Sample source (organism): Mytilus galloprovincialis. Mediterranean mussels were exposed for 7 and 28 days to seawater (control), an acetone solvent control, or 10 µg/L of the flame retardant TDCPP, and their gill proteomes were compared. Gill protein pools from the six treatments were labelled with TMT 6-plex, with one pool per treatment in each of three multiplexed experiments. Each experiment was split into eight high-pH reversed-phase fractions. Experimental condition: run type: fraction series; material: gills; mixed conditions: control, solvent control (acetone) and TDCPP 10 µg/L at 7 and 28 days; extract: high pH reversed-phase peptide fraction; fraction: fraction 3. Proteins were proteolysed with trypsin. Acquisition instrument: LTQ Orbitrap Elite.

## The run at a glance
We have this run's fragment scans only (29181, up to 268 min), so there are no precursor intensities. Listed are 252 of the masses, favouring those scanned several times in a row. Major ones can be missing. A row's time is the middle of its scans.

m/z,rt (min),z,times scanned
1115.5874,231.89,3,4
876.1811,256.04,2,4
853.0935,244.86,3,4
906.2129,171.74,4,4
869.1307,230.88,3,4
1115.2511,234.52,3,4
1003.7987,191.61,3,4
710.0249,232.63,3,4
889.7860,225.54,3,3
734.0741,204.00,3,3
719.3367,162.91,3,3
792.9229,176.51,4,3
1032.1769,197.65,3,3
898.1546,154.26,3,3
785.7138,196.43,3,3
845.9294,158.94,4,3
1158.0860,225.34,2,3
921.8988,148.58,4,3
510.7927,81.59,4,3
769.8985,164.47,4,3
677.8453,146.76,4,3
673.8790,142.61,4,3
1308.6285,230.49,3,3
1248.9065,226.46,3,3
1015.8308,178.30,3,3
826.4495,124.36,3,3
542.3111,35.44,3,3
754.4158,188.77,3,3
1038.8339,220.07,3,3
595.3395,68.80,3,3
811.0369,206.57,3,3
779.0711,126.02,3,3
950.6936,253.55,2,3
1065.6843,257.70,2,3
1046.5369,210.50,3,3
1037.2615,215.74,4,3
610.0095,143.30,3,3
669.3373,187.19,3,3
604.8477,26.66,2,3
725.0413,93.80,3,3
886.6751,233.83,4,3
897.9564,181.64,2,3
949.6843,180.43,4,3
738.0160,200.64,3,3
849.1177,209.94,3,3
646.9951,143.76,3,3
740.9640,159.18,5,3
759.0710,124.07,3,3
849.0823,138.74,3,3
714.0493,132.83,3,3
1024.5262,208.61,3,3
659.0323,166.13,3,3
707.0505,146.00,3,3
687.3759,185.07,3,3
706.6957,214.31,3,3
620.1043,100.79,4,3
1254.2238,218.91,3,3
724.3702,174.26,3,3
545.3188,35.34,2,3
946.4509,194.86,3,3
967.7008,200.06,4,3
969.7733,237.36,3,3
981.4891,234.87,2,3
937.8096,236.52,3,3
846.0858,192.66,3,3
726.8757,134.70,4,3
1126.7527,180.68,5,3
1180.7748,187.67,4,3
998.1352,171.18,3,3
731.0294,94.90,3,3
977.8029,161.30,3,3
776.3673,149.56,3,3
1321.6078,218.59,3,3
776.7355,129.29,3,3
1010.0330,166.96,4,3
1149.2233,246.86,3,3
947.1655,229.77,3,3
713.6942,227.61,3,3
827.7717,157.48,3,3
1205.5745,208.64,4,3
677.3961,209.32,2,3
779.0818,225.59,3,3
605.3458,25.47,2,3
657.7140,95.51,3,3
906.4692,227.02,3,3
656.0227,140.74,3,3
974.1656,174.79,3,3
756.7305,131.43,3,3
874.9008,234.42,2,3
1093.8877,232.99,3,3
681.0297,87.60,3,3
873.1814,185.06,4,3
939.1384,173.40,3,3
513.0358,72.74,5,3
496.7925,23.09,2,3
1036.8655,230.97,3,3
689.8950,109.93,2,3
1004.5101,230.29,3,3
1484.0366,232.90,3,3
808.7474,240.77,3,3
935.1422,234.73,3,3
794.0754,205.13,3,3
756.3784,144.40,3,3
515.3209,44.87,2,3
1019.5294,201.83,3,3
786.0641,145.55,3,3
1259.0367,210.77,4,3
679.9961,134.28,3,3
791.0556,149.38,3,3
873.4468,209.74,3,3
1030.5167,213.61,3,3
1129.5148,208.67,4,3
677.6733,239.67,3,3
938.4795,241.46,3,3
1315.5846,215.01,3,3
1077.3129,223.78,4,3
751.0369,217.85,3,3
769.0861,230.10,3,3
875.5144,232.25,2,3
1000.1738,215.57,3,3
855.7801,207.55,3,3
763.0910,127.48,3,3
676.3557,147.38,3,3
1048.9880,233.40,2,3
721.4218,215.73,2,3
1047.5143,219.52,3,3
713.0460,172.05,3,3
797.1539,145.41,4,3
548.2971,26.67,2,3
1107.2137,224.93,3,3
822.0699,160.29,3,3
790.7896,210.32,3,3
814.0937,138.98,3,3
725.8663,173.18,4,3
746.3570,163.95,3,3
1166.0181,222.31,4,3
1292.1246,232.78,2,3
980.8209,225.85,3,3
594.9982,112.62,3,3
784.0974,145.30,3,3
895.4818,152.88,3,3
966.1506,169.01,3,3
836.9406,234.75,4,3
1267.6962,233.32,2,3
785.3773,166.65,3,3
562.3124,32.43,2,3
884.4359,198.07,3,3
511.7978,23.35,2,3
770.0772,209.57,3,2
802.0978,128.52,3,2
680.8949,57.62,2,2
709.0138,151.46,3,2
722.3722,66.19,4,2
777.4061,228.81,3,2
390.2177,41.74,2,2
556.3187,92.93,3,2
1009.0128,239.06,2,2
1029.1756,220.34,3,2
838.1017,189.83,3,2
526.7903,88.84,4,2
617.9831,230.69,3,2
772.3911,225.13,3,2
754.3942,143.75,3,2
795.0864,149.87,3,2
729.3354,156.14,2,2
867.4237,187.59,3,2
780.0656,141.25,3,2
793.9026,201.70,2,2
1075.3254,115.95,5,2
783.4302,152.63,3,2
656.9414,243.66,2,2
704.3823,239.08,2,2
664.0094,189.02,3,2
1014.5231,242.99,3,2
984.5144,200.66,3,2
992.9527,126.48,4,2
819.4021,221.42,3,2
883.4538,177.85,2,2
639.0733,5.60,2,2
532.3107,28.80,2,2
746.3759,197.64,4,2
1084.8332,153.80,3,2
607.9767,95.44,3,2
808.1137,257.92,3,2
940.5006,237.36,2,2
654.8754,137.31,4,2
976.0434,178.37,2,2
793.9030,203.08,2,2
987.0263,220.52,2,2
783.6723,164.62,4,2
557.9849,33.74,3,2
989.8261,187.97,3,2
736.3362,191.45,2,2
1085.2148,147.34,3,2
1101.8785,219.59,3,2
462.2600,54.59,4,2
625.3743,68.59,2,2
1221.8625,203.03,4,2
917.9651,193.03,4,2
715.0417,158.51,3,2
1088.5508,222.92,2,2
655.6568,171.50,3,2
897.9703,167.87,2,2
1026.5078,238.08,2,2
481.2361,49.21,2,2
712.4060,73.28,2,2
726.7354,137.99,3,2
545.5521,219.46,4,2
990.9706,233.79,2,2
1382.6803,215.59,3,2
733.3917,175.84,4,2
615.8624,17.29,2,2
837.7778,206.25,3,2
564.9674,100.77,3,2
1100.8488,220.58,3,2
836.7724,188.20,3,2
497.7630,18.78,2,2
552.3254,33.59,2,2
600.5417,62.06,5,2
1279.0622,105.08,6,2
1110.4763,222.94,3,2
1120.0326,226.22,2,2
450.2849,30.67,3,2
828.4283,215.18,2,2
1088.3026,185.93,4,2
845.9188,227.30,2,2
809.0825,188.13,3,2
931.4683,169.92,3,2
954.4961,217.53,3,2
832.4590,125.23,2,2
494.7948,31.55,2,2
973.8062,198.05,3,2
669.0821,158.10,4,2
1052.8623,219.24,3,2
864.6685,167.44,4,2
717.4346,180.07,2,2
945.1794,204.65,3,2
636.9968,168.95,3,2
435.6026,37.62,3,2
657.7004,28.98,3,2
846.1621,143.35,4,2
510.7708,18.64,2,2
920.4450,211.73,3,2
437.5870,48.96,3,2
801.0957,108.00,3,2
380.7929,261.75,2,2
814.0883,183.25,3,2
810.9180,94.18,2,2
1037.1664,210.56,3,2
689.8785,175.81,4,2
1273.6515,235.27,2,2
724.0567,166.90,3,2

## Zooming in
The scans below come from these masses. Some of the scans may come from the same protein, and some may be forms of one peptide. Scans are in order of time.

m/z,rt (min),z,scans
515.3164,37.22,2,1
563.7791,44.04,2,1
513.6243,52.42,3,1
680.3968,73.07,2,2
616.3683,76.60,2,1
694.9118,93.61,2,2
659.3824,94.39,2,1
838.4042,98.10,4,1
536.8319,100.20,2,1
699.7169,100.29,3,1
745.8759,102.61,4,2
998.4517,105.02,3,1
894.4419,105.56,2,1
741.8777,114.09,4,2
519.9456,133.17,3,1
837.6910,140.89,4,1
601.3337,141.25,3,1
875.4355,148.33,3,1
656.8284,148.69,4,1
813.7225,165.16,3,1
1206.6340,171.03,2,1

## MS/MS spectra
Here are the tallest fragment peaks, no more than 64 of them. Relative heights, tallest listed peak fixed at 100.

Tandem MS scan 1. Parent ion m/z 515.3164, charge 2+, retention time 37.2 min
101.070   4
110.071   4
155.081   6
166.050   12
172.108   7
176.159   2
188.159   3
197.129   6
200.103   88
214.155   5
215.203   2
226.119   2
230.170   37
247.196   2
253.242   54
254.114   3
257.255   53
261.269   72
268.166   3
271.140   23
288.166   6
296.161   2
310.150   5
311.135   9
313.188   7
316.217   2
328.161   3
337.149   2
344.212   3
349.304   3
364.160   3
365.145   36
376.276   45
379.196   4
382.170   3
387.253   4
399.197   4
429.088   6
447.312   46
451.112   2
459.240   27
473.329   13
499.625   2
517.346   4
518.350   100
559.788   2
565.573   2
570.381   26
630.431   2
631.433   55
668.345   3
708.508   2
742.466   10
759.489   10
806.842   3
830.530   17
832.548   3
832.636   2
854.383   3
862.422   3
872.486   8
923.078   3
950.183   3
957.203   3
Sequence: AQAQIAAK(tmt)
Match probability: 99%
Protein: Malate dehydrogenase (MGAL_10B049307, Q3S892)
Assignments: 518.350 is y3; 200.103 is b2; 631.433 is y4; 447.312 is y2; 376.276 is y1; 230.170 is intact tag; 271.140 is b3; 830.530 is y6; 742.466 is y5-NH3; 759.489 is y5; 172.108 is a2; 313.188 is internal AQI; 399.197 is b4; 101.070 is imm(Q); 328.161 is internal QAQ; 382.170 is b4-NH3; 254.114 is b3-NH3; 316.217 is y4++

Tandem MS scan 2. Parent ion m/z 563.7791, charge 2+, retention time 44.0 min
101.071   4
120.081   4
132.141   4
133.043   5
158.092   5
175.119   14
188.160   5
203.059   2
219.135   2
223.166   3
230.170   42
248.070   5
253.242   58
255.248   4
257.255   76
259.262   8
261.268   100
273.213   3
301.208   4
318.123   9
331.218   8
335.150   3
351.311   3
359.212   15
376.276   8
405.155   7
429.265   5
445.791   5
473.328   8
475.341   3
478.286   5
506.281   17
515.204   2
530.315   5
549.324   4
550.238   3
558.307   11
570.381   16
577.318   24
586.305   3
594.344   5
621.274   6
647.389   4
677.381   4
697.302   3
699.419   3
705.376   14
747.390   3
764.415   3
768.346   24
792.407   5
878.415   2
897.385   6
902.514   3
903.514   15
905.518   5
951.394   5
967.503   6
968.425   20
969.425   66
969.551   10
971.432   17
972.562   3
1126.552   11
Sequence: (tmt)-EFAQSC(cam)R
Match probability: 99%
Protein: IST1 homolog (MGAL_10B034749, A0A8B6EWB6)
Assignments: 230.170 is intact tag; 577.318 is b3; 768.346 is y6; 506.281 is b2; 359.212 is b1; 705.376 is b4; 175.119 is y1; 1126.552 is parent; 318.123 is y2-NH3; 331.218 is a1; 405.155 is y3-NH3; 621.274 is y5; 792.407 is b5; 478.286 is a2; 158.092 is y1-NH3; 133.043 is imm(C(cam)); 120.081 is imm(F); 549.324 is a3; 101.071 is imm(Q); 677.381 is a4; 764.415 is a5; 335.150 is y2; 550.238 is y4

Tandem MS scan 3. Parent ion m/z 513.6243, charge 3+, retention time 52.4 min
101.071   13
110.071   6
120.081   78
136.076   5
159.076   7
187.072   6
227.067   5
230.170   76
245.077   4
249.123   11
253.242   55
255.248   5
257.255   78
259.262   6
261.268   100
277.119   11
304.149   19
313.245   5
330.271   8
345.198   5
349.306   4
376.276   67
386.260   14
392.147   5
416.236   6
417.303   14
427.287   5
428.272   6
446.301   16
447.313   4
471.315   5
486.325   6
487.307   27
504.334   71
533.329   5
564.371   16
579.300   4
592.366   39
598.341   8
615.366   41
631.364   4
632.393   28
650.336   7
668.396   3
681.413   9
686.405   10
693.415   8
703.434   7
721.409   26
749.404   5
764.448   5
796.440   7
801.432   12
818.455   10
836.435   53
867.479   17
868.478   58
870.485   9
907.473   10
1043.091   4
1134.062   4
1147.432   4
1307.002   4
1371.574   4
Sequence: (tmt)-QYSLDAQQK(tmt)
Match probability: 99%
Protein: Regulating synaptic membrane exocytosis protein 2 (MGAL_10B077414, A0A8B6F0R1)
Assignments: 230.170 is intact tag; 504.334 is y2; 376.276 is y1; 836.435 is b5; 615.366 is y3-NH3; 632.393 is y3; 487.307 is y2-NH3; 721.409 is b4; 101.071 is imm(Q); 801.432 is y5-NH3; 818.455 is y5; 907.473 is b6; 686.405 is y4-NH3; 693.415 is a4; 703.434 is y4; 486.325 is y2-H2O; 136.076 is imm(Y)

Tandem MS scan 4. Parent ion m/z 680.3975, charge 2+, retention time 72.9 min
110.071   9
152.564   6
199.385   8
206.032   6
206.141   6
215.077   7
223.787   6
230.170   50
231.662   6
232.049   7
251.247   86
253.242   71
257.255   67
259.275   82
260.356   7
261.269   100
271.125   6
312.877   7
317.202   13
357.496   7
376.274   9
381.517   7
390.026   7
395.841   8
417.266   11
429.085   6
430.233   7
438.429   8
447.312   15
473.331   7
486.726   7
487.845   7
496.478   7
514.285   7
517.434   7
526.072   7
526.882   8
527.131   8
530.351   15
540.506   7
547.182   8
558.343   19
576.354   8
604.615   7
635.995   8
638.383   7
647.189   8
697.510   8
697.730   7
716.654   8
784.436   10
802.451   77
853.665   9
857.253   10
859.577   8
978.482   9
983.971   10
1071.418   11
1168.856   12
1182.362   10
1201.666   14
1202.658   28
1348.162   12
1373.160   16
Sequence: (tmt)-SQLPEEAK(tmt)
Match probability: 60%
Protein: Dynein heavy chain, axonemal (MGAL_10B085379, A0A8B6GIW3), if the peptide is right
Assignments: 802.451 is y5; 230.170 is intact tag; 558.343 is b3; 530.351 is a3; 447.312 is y2; 317.202 is b1; 417.266 is a2; 784.436 is b5; 376.274 is y1; 576.354 is y3

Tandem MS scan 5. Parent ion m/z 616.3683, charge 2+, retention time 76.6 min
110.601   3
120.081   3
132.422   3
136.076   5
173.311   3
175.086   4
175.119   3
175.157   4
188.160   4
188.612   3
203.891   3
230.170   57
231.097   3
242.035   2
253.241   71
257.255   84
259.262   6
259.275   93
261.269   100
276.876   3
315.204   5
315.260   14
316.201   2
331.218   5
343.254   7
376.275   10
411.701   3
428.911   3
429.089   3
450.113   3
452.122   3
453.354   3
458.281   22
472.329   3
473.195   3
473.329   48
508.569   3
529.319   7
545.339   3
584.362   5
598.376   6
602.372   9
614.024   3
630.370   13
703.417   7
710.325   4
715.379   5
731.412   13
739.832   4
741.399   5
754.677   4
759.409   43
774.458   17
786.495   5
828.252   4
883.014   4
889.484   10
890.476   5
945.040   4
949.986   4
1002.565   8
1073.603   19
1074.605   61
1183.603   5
Sequence: (tmt)-IDATEPK(tmt)
Match probability: 99%
Protein: Solute carrier family 66 member 2 (MGAL_10B059205, A0A8B6E042)
Assignments: 230.170 is intact tag; 473.329 is y2; 759.409 is b5; 458.281 is b2; 774.458 is y5; 315.260 is a1; 630.370 is b4; 731.412 is a5; 889.484 is y6; 376.275 is y1; 602.372 is y3; 529.319 is b3; 703.417 is y4; 343.254 is b1; 741.399 is b5-H2O; 584.362 is y3-H2O

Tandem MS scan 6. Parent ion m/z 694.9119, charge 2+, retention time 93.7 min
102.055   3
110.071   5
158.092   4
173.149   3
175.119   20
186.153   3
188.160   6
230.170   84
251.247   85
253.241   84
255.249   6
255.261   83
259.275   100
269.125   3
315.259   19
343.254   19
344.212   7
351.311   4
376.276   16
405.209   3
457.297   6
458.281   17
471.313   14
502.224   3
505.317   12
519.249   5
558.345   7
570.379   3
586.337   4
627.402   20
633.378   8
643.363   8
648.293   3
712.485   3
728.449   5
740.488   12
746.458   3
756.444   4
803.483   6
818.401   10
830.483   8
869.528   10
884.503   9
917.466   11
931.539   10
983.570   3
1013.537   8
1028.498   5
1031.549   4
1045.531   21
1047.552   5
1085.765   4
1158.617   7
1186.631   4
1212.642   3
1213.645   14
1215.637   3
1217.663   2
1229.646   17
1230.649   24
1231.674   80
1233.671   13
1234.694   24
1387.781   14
Sequence: (tmt)-LDQGLQEK(tmt)
Match probability: 99%
Protein: Uncharacterized protein (MGAL_10B027623, A0A8B6EJH0)
Assignments: 230.170 is intact tag; 315.259 is a1; 343.254 is b1; 458.281 is b2; 376.276 is y1; 505.317 is y2; 931.539 is y6; 884.503 is b6; 1013.537 is b7; 633.378 is y3; 643.363 is b4; 558.345 is a3; 803.483 is y5; 728.449 is y4-H2O; 756.444 is b5; 586.337 is b3; 746.458 is y4; 102.055 is imm(E)

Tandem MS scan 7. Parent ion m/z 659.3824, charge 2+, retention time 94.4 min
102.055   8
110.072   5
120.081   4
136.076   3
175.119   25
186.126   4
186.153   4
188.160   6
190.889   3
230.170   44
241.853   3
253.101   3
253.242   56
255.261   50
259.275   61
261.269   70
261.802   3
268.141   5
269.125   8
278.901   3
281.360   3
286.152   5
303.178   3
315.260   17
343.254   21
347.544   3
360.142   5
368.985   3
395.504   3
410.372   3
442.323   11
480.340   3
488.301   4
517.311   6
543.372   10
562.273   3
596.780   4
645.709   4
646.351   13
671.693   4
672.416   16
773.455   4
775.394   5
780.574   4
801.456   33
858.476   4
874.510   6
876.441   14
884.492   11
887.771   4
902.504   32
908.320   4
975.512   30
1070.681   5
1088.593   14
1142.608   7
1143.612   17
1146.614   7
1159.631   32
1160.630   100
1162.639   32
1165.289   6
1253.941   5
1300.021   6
Sequence: (tmt)-LVTEETLQR
Match probability: 99%
Protein: BTB domain-containing protein (MGAL_10B010197, A0A8B6E325)
Assignments: 230.170 is intact tag; 801.456 is b5; 902.504 is b6; 975.512 is y8; 175.119 is y1; 343.254 is b1; 315.260 is a1; 672.416 is b4; 876.441 is y7; 646.351 is y5; 884.492 is b6-H2O; 442.323 is b2; 543.372 is b3; 102.055 is imm(E); 517.311 is y4; 874.510 is a6; 775.394 is y6; 360.142 is internal TEE; 286.152 is y2-NH3; 303.178 is y2

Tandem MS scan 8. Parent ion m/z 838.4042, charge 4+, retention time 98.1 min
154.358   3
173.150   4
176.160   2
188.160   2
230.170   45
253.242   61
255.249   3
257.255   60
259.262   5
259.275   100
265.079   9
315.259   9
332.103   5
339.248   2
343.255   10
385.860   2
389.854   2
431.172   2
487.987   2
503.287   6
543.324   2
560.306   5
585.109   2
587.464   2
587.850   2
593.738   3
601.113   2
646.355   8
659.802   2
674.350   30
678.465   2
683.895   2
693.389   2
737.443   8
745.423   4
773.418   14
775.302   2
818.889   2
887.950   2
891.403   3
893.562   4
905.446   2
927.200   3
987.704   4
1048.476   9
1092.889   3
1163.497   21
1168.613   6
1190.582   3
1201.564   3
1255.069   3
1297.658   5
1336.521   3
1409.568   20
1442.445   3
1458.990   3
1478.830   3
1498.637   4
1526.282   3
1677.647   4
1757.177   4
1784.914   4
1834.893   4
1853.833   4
Sequence: (tmt)-IC(cam)GNVC(cam)DDMDGTEK(tmt)EC(cam)DC(cam)K(tmt)K(tmt)
Match probability: 99%
Protein: Uncharacterized protein (MGAL_10B083169, A0A8B6CU91)
Assignments: 230.170 is intact tag; 674.350 is b4; 1163.497 is b8; 1409.568 is b10; 773.418 is b5; 343.255 is b1; 1048.476 is b7; 315.259 is a1; 646.355 is a4; 1168.613 is y5; 503.287 is b2; 1297.658 is y6; 332.103 is internal C(cam)GN; 560.306 is b3; 745.423 is a5; 893.562 is y3; 431.172 is internal C(cam)GNV

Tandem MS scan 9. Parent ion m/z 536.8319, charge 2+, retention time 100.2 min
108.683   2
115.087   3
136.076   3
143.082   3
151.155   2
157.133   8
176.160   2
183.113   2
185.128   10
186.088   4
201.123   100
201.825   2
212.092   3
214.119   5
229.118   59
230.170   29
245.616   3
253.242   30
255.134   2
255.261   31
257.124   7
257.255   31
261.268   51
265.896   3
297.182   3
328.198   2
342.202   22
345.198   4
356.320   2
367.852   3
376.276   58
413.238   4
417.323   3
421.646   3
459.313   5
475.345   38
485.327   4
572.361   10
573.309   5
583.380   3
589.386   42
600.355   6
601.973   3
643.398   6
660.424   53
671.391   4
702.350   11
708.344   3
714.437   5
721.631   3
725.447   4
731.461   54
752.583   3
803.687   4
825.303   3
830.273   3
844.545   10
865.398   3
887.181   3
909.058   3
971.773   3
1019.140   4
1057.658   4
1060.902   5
Sequence: DLLAANVK(tmt)
Match probability: 99%
Protein: Malate dehydrogenase (MGAL_10B049307, Q3S892)
Assignments: 201.123 is a2; 229.118 is b2; 376.276 is y1; 731.461 is y5; 660.424 is y4; 589.386 is y3; 475.345 is y2; 230.170 is intact tag; 342.202 is b3; 572.361 is y3-NH3; 844.545 is y6; 185.128 is internal LA; 157.133 is internal LA-CO; 257.124 is internal AAN; 643.398 is y4-NH3; 714.437 is y5-NH3; 214.119 is internal NV; 186.088 is internal AN; 413.238 is b4; 115.087 is internal AA-CO; 143.082 is internal AA

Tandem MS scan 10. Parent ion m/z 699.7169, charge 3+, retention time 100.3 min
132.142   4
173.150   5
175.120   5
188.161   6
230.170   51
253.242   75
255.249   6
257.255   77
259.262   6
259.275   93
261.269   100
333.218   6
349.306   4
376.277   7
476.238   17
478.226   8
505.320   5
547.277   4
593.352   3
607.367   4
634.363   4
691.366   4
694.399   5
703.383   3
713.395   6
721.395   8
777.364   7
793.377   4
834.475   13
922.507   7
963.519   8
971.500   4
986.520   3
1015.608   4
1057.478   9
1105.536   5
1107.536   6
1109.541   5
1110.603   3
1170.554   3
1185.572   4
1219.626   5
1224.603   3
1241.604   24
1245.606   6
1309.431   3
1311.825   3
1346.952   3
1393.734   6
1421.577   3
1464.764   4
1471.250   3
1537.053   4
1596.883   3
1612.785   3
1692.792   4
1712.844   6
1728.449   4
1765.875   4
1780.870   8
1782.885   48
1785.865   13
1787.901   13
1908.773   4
Sequence: (tmt)-MDATEK(tmt)ELSEEK(tmt)
Match probability: 90%
Protein: Malate dehydrogenase (MGAL_10B049307, Q3S892)
Assignments: 230.170 is intact tag; 476.238 is b2; 834.475 is y5; 963.519 is y6; 721.395 is y4; 376.277 is y1; 777.364 is b5; 333.218 is a1; 505.320 is y2; 547.277 is b3; 634.363 is y3; 703.383 is y4-H2O

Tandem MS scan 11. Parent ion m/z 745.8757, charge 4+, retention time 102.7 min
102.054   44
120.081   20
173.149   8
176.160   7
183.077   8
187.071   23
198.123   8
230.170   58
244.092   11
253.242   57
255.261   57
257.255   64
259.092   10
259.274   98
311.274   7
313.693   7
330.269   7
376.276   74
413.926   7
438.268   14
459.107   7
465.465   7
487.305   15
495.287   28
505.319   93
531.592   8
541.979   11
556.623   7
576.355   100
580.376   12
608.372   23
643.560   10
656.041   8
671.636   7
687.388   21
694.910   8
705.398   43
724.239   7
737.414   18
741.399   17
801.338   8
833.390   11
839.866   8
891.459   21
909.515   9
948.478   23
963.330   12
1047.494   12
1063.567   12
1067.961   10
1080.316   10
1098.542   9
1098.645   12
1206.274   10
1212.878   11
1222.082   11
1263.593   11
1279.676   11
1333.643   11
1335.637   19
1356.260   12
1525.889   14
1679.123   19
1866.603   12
Sequence: (tmt)-HAGIEM(ox)AK(tmt)EEFGEEGGEEAEK(tmt)
Match probability: 99%
Protein: Uncharacterized protein (MGAL_10B083169, A0A8B6CU91)
Assignments: 576.355 is y3; 505.319 is y2; 376.276 is y1; 230.170 is intact tag; 102.054 is imm(E); 705.398 is y4; 495.287 is b3; 948.478 is y7; 608.372 is b4; 891.459 is y6; 687.388 is y4-H2O; 120.081 is imm(F); 737.414 is b5; 487.305 is y2-H2O; 438.268 is b2; 580.376 is a4; 244.092 is internal EGG; 1263.593 is y10

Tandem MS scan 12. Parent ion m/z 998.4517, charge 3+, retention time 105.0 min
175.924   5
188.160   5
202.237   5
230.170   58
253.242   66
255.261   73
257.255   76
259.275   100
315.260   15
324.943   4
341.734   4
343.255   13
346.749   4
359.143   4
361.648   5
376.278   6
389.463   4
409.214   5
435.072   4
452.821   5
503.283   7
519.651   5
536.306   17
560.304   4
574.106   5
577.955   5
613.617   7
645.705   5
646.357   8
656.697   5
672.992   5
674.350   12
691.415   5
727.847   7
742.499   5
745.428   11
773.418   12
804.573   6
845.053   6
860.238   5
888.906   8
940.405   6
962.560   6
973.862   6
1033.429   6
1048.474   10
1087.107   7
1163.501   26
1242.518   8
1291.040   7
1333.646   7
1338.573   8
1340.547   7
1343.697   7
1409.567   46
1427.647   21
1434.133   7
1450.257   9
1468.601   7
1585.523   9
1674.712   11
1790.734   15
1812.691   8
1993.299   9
Against scan 8, the neutral mass is about 357.25 Da lighter. The peaks in common include scan 8's b1, b2, b3, b4, b5, b7, b8 and b10. Shifted by that mass: that scan's y3 to 536.306 (y2 here), y6 to 940.405 (y5 here).
Sequence: (tmt)-IC(cam)GNVC(cam)DDMDGTEK(tmt)EC(cam)DC(cam)K(tmt)
Match probability: 99%
Protein: Uncharacterized protein (MGAL_10B083169, A0A8B6CU91)
Assignments: 230.170 is intact tag; 1409.567 is b10; 1163.501 is b8; 536.306 is y2; 315.260 is a1; 343.255 is b1; 674.350 is b4; 773.418 is b5; 1048.474 is b7; 646.357 is a4; 503.283 is b2; 940.405 is y5; 376.278 is y1; 560.304 is b3

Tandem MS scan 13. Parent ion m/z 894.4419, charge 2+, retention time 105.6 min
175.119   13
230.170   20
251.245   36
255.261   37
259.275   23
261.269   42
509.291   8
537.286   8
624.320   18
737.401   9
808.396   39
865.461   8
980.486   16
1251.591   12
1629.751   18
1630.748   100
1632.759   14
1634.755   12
Sequence: (tmt)-SGYSLQDTQGFAER
Match probability: 90%
Protein: Heat shock protein 90kDa beta (MGAL_10B072105, A0A8B6BR27)
Assignments: 808.396 is y7; 230.170 is intact tag; 624.320 is b4; 980.486 is b7; 175.119 is y1; 1251.591 is y11; 737.401 is b5; 865.461 is b6; 509.291 is a3; 537.286 is b3

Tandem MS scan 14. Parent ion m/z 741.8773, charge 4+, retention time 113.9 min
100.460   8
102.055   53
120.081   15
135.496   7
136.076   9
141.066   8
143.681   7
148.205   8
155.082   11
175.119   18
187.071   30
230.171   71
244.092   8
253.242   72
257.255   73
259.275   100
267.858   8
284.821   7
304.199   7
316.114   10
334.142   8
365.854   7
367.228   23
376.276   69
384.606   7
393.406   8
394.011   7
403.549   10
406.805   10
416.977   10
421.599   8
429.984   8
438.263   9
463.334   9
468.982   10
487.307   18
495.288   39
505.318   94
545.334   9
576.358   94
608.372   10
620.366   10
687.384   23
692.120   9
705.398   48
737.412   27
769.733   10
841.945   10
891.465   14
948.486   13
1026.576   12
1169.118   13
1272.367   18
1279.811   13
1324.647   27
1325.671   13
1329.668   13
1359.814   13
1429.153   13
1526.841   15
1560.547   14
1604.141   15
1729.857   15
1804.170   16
Compared with scan 11, this peptide measures about 15.99 Da lighter. Shared peaks include that scan's b4, b5, y1, y2, y3, y4, y6 and y7.
Sequence: (tmt)-HAGIEMAK(tmt)EEFGEEGGEEAEK(tmt)
Match probability: 99%
Protein: Uncharacterized protein (MGAL_10B083169, A0A8B6CU91)
Assignments: 576.358 is y3; 505.318 is y2; 230.171 is intact tag; 376.276 is y1; 102.055 is imm(E); 705.398 is y4; 495.288 is b3; 737.412 is b5; 367.228 is b1; 687.384 is y4-H2O; 487.307 is y2-H2O; 120.081 is imm(F); 891.465 is y6; 948.486 is y7; 608.372 is b4; 316.114 is internal GEE; 438.263 is b2; 334.142 is internal EFG; 244.092 is internal EGG

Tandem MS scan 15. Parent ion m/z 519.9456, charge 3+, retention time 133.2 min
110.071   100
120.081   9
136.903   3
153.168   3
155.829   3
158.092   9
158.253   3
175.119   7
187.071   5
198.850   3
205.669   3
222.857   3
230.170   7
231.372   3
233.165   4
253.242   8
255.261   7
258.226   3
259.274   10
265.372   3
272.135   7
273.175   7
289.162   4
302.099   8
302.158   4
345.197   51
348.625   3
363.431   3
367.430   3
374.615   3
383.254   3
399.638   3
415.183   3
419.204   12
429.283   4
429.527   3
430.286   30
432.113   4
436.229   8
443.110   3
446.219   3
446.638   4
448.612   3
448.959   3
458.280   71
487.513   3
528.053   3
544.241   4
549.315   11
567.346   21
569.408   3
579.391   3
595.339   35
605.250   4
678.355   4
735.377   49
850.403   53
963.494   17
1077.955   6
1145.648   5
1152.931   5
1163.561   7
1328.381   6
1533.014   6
Sequence: (tmt)-DIHLDGELFGGR
Match probability: 99%
Protein: Solute carrier family 66 member 2 (MGAL_10B059205, A0A8B6E042)
Assignments: 110.071 is imm(H); 458.280 is b2; 850.403 is y8; 345.197 is b1; 735.377 is y7; 595.339 is b3; 430.286 is a2; 567.346 is a3; 963.494 is y9; 419.204 is y4-NH3; 549.315 is y5; 158.092 is y1-NH3; 120.081 is imm(F); 302.099 is internal DGE; 436.229 is y4; 175.119 is y1; 230.170 is intact tag; 272.135 is y3-NH3; 187.071 is internal GE; 678.355 is y6; 289.162 is y3; 415.183 is internal LDGE

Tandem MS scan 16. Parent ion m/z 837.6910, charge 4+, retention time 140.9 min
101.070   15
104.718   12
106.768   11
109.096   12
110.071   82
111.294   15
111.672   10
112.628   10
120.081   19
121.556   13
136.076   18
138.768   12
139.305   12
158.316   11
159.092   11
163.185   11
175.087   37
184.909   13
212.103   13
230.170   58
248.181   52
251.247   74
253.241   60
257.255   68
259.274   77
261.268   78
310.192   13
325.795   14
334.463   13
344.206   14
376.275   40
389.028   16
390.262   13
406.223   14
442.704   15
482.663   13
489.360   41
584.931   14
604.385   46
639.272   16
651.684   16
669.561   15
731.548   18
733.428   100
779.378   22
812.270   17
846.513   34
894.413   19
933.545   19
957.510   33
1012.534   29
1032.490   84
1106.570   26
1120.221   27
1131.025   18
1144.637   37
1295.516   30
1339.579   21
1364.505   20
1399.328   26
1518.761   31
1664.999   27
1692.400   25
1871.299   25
Sequence: (tmt)-IRDDLDDK(tmt)SDDLEQSPNSLEDLK(tmt)
Match probability: 90%
Protein: Dynein heavy chain, axonemal (MGAL_10B085379, A0A8B6GIW3)
Assignments: 733.428 is y4; 230.170 is intact tag; 604.385 is y3; 489.360 is y2; 376.275 is y1; 1144.637 is y8; 846.513 is y5; 957.510 is b6; 933.545 is y6; 101.070 is imm(Q)

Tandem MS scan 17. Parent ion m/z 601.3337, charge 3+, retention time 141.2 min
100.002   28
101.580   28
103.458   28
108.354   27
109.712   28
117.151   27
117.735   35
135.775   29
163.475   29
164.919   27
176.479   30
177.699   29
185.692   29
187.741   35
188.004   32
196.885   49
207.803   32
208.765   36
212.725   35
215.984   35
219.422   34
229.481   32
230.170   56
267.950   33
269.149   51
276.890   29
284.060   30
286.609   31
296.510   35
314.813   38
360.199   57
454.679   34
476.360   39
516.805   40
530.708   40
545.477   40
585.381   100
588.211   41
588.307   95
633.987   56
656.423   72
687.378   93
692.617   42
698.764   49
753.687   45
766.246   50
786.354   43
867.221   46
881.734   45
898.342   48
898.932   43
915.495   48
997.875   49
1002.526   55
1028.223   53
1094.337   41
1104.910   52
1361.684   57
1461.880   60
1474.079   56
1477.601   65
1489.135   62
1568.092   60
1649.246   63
Sequence: (tmt)-LIEASDGSIVIDGQR
Match probability: 99%
Protein: ABC-type glutathione-S-conjugate transporter (MGAL_10B069087, A0A8B6BQI9)
Assignments: 585.381 is b3; 588.307 is y5; 687.378 is y6; 656.423 is b4; 360.199 is y3; 230.170 is intact tag; 1002.526 is b8; 915.495 is b7

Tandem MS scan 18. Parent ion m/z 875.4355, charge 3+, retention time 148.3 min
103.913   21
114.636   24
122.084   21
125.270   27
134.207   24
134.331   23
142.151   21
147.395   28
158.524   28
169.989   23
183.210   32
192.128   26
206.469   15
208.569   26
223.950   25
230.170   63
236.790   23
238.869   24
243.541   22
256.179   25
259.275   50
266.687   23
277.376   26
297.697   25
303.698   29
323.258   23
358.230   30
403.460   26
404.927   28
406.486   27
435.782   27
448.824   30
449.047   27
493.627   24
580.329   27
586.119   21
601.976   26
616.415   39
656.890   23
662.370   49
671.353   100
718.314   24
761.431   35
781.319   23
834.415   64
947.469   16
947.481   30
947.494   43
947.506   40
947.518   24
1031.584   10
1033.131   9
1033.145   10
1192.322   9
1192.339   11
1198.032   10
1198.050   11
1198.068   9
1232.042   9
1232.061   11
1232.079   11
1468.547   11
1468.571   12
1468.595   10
Sequence: (tmt)-QPSEYIC(cam)VDENLDAVDGNK(tmt)
Match probability: 90%
Protein: a variant or close relative of Short-chain collagen C4-like (MGAL_10B013661, A0A8B6FC70)
Assignments: 671.353 is b4; 834.415 is b5; 230.170 is intact tag; 662.370 is y4; 947.494 is y7; 947.506 is b6; 761.431 is y5; 358.230 is b1

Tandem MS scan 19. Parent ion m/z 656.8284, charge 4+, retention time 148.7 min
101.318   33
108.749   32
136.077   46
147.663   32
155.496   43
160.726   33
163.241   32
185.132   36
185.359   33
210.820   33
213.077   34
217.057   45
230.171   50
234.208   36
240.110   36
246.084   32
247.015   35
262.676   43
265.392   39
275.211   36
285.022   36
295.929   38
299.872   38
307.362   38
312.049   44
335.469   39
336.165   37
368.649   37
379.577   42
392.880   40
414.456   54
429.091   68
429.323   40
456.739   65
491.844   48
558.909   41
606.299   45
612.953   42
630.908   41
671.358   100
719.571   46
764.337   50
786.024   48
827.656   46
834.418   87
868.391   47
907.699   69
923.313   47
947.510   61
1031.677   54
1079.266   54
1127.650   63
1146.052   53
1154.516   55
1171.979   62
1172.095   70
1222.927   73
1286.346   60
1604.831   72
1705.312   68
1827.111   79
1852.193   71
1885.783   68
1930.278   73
The same neutral mass as scan 18, at another charge and at about the same time. Recurring here: scan 18's b4, b5 and b6.
Sequence: (tmt)-QPSEYIC(cam)VDENLDAVDGNK(tmt)
Match probability: 60%
Protein: a variant or close relative of Short-chain collagen C4-like (MGAL_10B013661, A0A8B6FC70), if the peptide is right
Assignments: 671.358 is b4; 834.418 is b5; 947.510 is b6; 230.171 is intact tag; 136.077 is imm(Y)

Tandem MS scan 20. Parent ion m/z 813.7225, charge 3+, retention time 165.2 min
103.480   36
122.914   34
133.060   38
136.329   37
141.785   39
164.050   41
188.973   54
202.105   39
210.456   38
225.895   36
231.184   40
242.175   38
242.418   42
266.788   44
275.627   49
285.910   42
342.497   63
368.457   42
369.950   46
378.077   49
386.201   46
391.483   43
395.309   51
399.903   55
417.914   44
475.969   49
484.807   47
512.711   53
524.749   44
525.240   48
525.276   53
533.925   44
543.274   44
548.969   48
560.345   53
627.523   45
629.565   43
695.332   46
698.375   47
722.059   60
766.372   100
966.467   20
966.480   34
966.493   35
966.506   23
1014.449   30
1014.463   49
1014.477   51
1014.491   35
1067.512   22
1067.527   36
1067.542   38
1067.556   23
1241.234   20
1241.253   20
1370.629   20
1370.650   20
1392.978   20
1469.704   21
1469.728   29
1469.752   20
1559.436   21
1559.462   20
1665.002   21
Sequence: (tmt)-FFSSNSDTEQTSLAEYVER
Match probability: 90%
Protein: a variant or close relative of Heat shock protein 90kDa beta (MGAL_10B072105, A0A8B6BR27)
Assignments: 766.372 is y6; 1014.477 is b7; 698.375 is b4; 386.201 is y3-NH3; 695.332 is y5; 1067.542 is y9; 966.493 is y8

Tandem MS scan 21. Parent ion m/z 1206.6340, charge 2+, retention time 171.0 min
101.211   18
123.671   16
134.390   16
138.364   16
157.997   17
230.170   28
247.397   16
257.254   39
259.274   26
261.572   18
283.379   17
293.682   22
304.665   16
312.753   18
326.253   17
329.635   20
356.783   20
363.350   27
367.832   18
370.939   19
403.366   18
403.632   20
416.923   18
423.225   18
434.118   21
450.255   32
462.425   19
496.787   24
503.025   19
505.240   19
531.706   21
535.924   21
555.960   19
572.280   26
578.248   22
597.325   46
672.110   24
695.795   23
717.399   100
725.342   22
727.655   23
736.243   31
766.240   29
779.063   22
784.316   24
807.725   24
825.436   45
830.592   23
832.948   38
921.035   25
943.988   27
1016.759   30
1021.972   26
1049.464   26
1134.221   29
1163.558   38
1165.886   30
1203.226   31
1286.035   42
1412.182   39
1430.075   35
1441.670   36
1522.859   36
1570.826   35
Sequence: (tmt)-GYFVEPTIIETTDPEDK(tmt)
Match probability: 90%
Protein: Multifunctional fusion protein (MGAL_10B087432, A0A8B6HF71)
Assignments: 717.399 is y4; 597.325 is b3; 825.436 is b5; 1163.558 is y8; 450.255 is b2; 230.170 is intact tag

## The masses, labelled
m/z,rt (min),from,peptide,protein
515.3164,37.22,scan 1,AQAQIAAK(tmt),Malate dehydrogenase (Q3S892)
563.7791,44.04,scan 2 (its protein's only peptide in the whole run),(tmt)-EFAQSC(cam)R,IST1 homolog (A0A8B6EWB6) (rests on one peptide)
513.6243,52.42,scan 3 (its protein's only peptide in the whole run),(tmt)-QYSLDAQQK(tmt),Regulating synaptic membrane exocytosis protein 2 (A0A8B6F0R1) (rests on one peptide)
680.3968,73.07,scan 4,(tmt)-SQLPEEAK(tmt) (uncertain),"Dynein heavy chain, axonemal (A0A8B6GIW3), if the peptide is right"
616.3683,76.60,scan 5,(tmt)-IDATEPK(tmt),Solute carrier family 66 member 2 (A0A8B6E042)
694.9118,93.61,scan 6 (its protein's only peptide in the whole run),(tmt)-LDQGLQEK(tmt),Uncharacterized protein (A0A8B6EJH0) (rests on one peptide)
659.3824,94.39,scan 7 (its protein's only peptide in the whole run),(tmt)-LVTEETLQR,BTB domain-containing protein (A0A8B6E325) (rests on one peptide)
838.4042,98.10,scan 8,(tmt)-IC(cam)GNVC(cam)DDMDGTEK(tmt)EC(cam)DC(cam)K(tmt)K(tmt),Uncharacterized protein (A0A8B6CU91)
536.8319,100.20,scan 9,DLLAANVK(tmt),Malate dehydrogenase (Q3S892)
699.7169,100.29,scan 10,(tmt)-MDATEK(tmt)ELSEEK(tmt),Malate dehydrogenase (Q3S892)
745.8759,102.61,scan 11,(tmt)-HAGIEM(ox)AK(tmt)EEFGEEGGEEAEK(tmt),Uncharacterized protein (A0A8B6CU91)
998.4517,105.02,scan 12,(tmt)-IC(cam)GNVC(cam)DDMDGTEK(tmt)EC(cam)DC(cam)K(tmt),Uncharacterized protein (A0A8B6CU91)
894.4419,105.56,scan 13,(tmt)-SGYSLQDTQGFAER,Heat shock protein 90kDa beta (A0A8B6BR27)
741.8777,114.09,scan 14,(tmt)-HAGIEMAK(tmt)EEFGEEGGEEAEK(tmt),Uncharacterized protein (A0A8B6CU91)
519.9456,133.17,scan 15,(tmt)-DIHLDGELFGGR,Solute carrier family 66 member 2 (A0A8B6E042)
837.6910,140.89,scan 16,(tmt)-IRDDLDDK(tmt)SDDLEQSPNSLEDLK(tmt),"Dynein heavy chain, axonemal (A0A8B6GIW3)"
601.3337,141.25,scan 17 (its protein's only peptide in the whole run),(tmt)-LIEASDGSIVIDGQR,ABC-type glutathione-S-conjugate transporter (A0A8B6BQI9) (rests on one peptide)
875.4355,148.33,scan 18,(tmt)-QPSEYIC(cam)VDENLDAVDGNK(tmt),a variant or close relative of Short-chain collagen C4-like (A0A8B6FC70)
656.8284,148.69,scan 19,(tmt)-QPSEYIC(cam)VDENLDAVDGNK(tmt) (uncertain),"a variant or close relative of Short-chain collagen C4-like (A0A8B6FC70), if the peptide is right"
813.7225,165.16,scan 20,(tmt)-FFSSNSDTEQTSLAEYVER,a variant or close relative of Heat shock protein 90kDa beta (A0A8B6BR27)
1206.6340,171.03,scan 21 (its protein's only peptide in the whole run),(tmt)-GYFVEPTIIETTDPEDK(tmt),Multifunctional fusion protein (A0A8B6HF71) (rests on one peptide)

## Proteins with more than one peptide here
- Scans 1, 9 and 10: 3 peptides of Malate dehydrogenase (MGAL_10B049307, Q3S892). These scans cover residues 100-107, 163-170 and 313-324 of its 333 residues.
- Scans 5 and 15: 2 peptides of Solute carrier family 66 member 2 (MGAL_10B059205, A0A8B6E042). These scans cover residues 551-562 and 747-753 of its 764 residues.
- Scans 8, 11, 12 and 14: 3 peptides of Uncharacterized protein (MGAL_10B083169, A0A8B6CU91). These scans cover residues 76-96 and 171-190 of its 242 residues.
- Scans 13 and 20: 2 peptides of Heat shock protein 90kDa beta (MGAL_10B072105, A0A8B6BR27) or of its close relatives.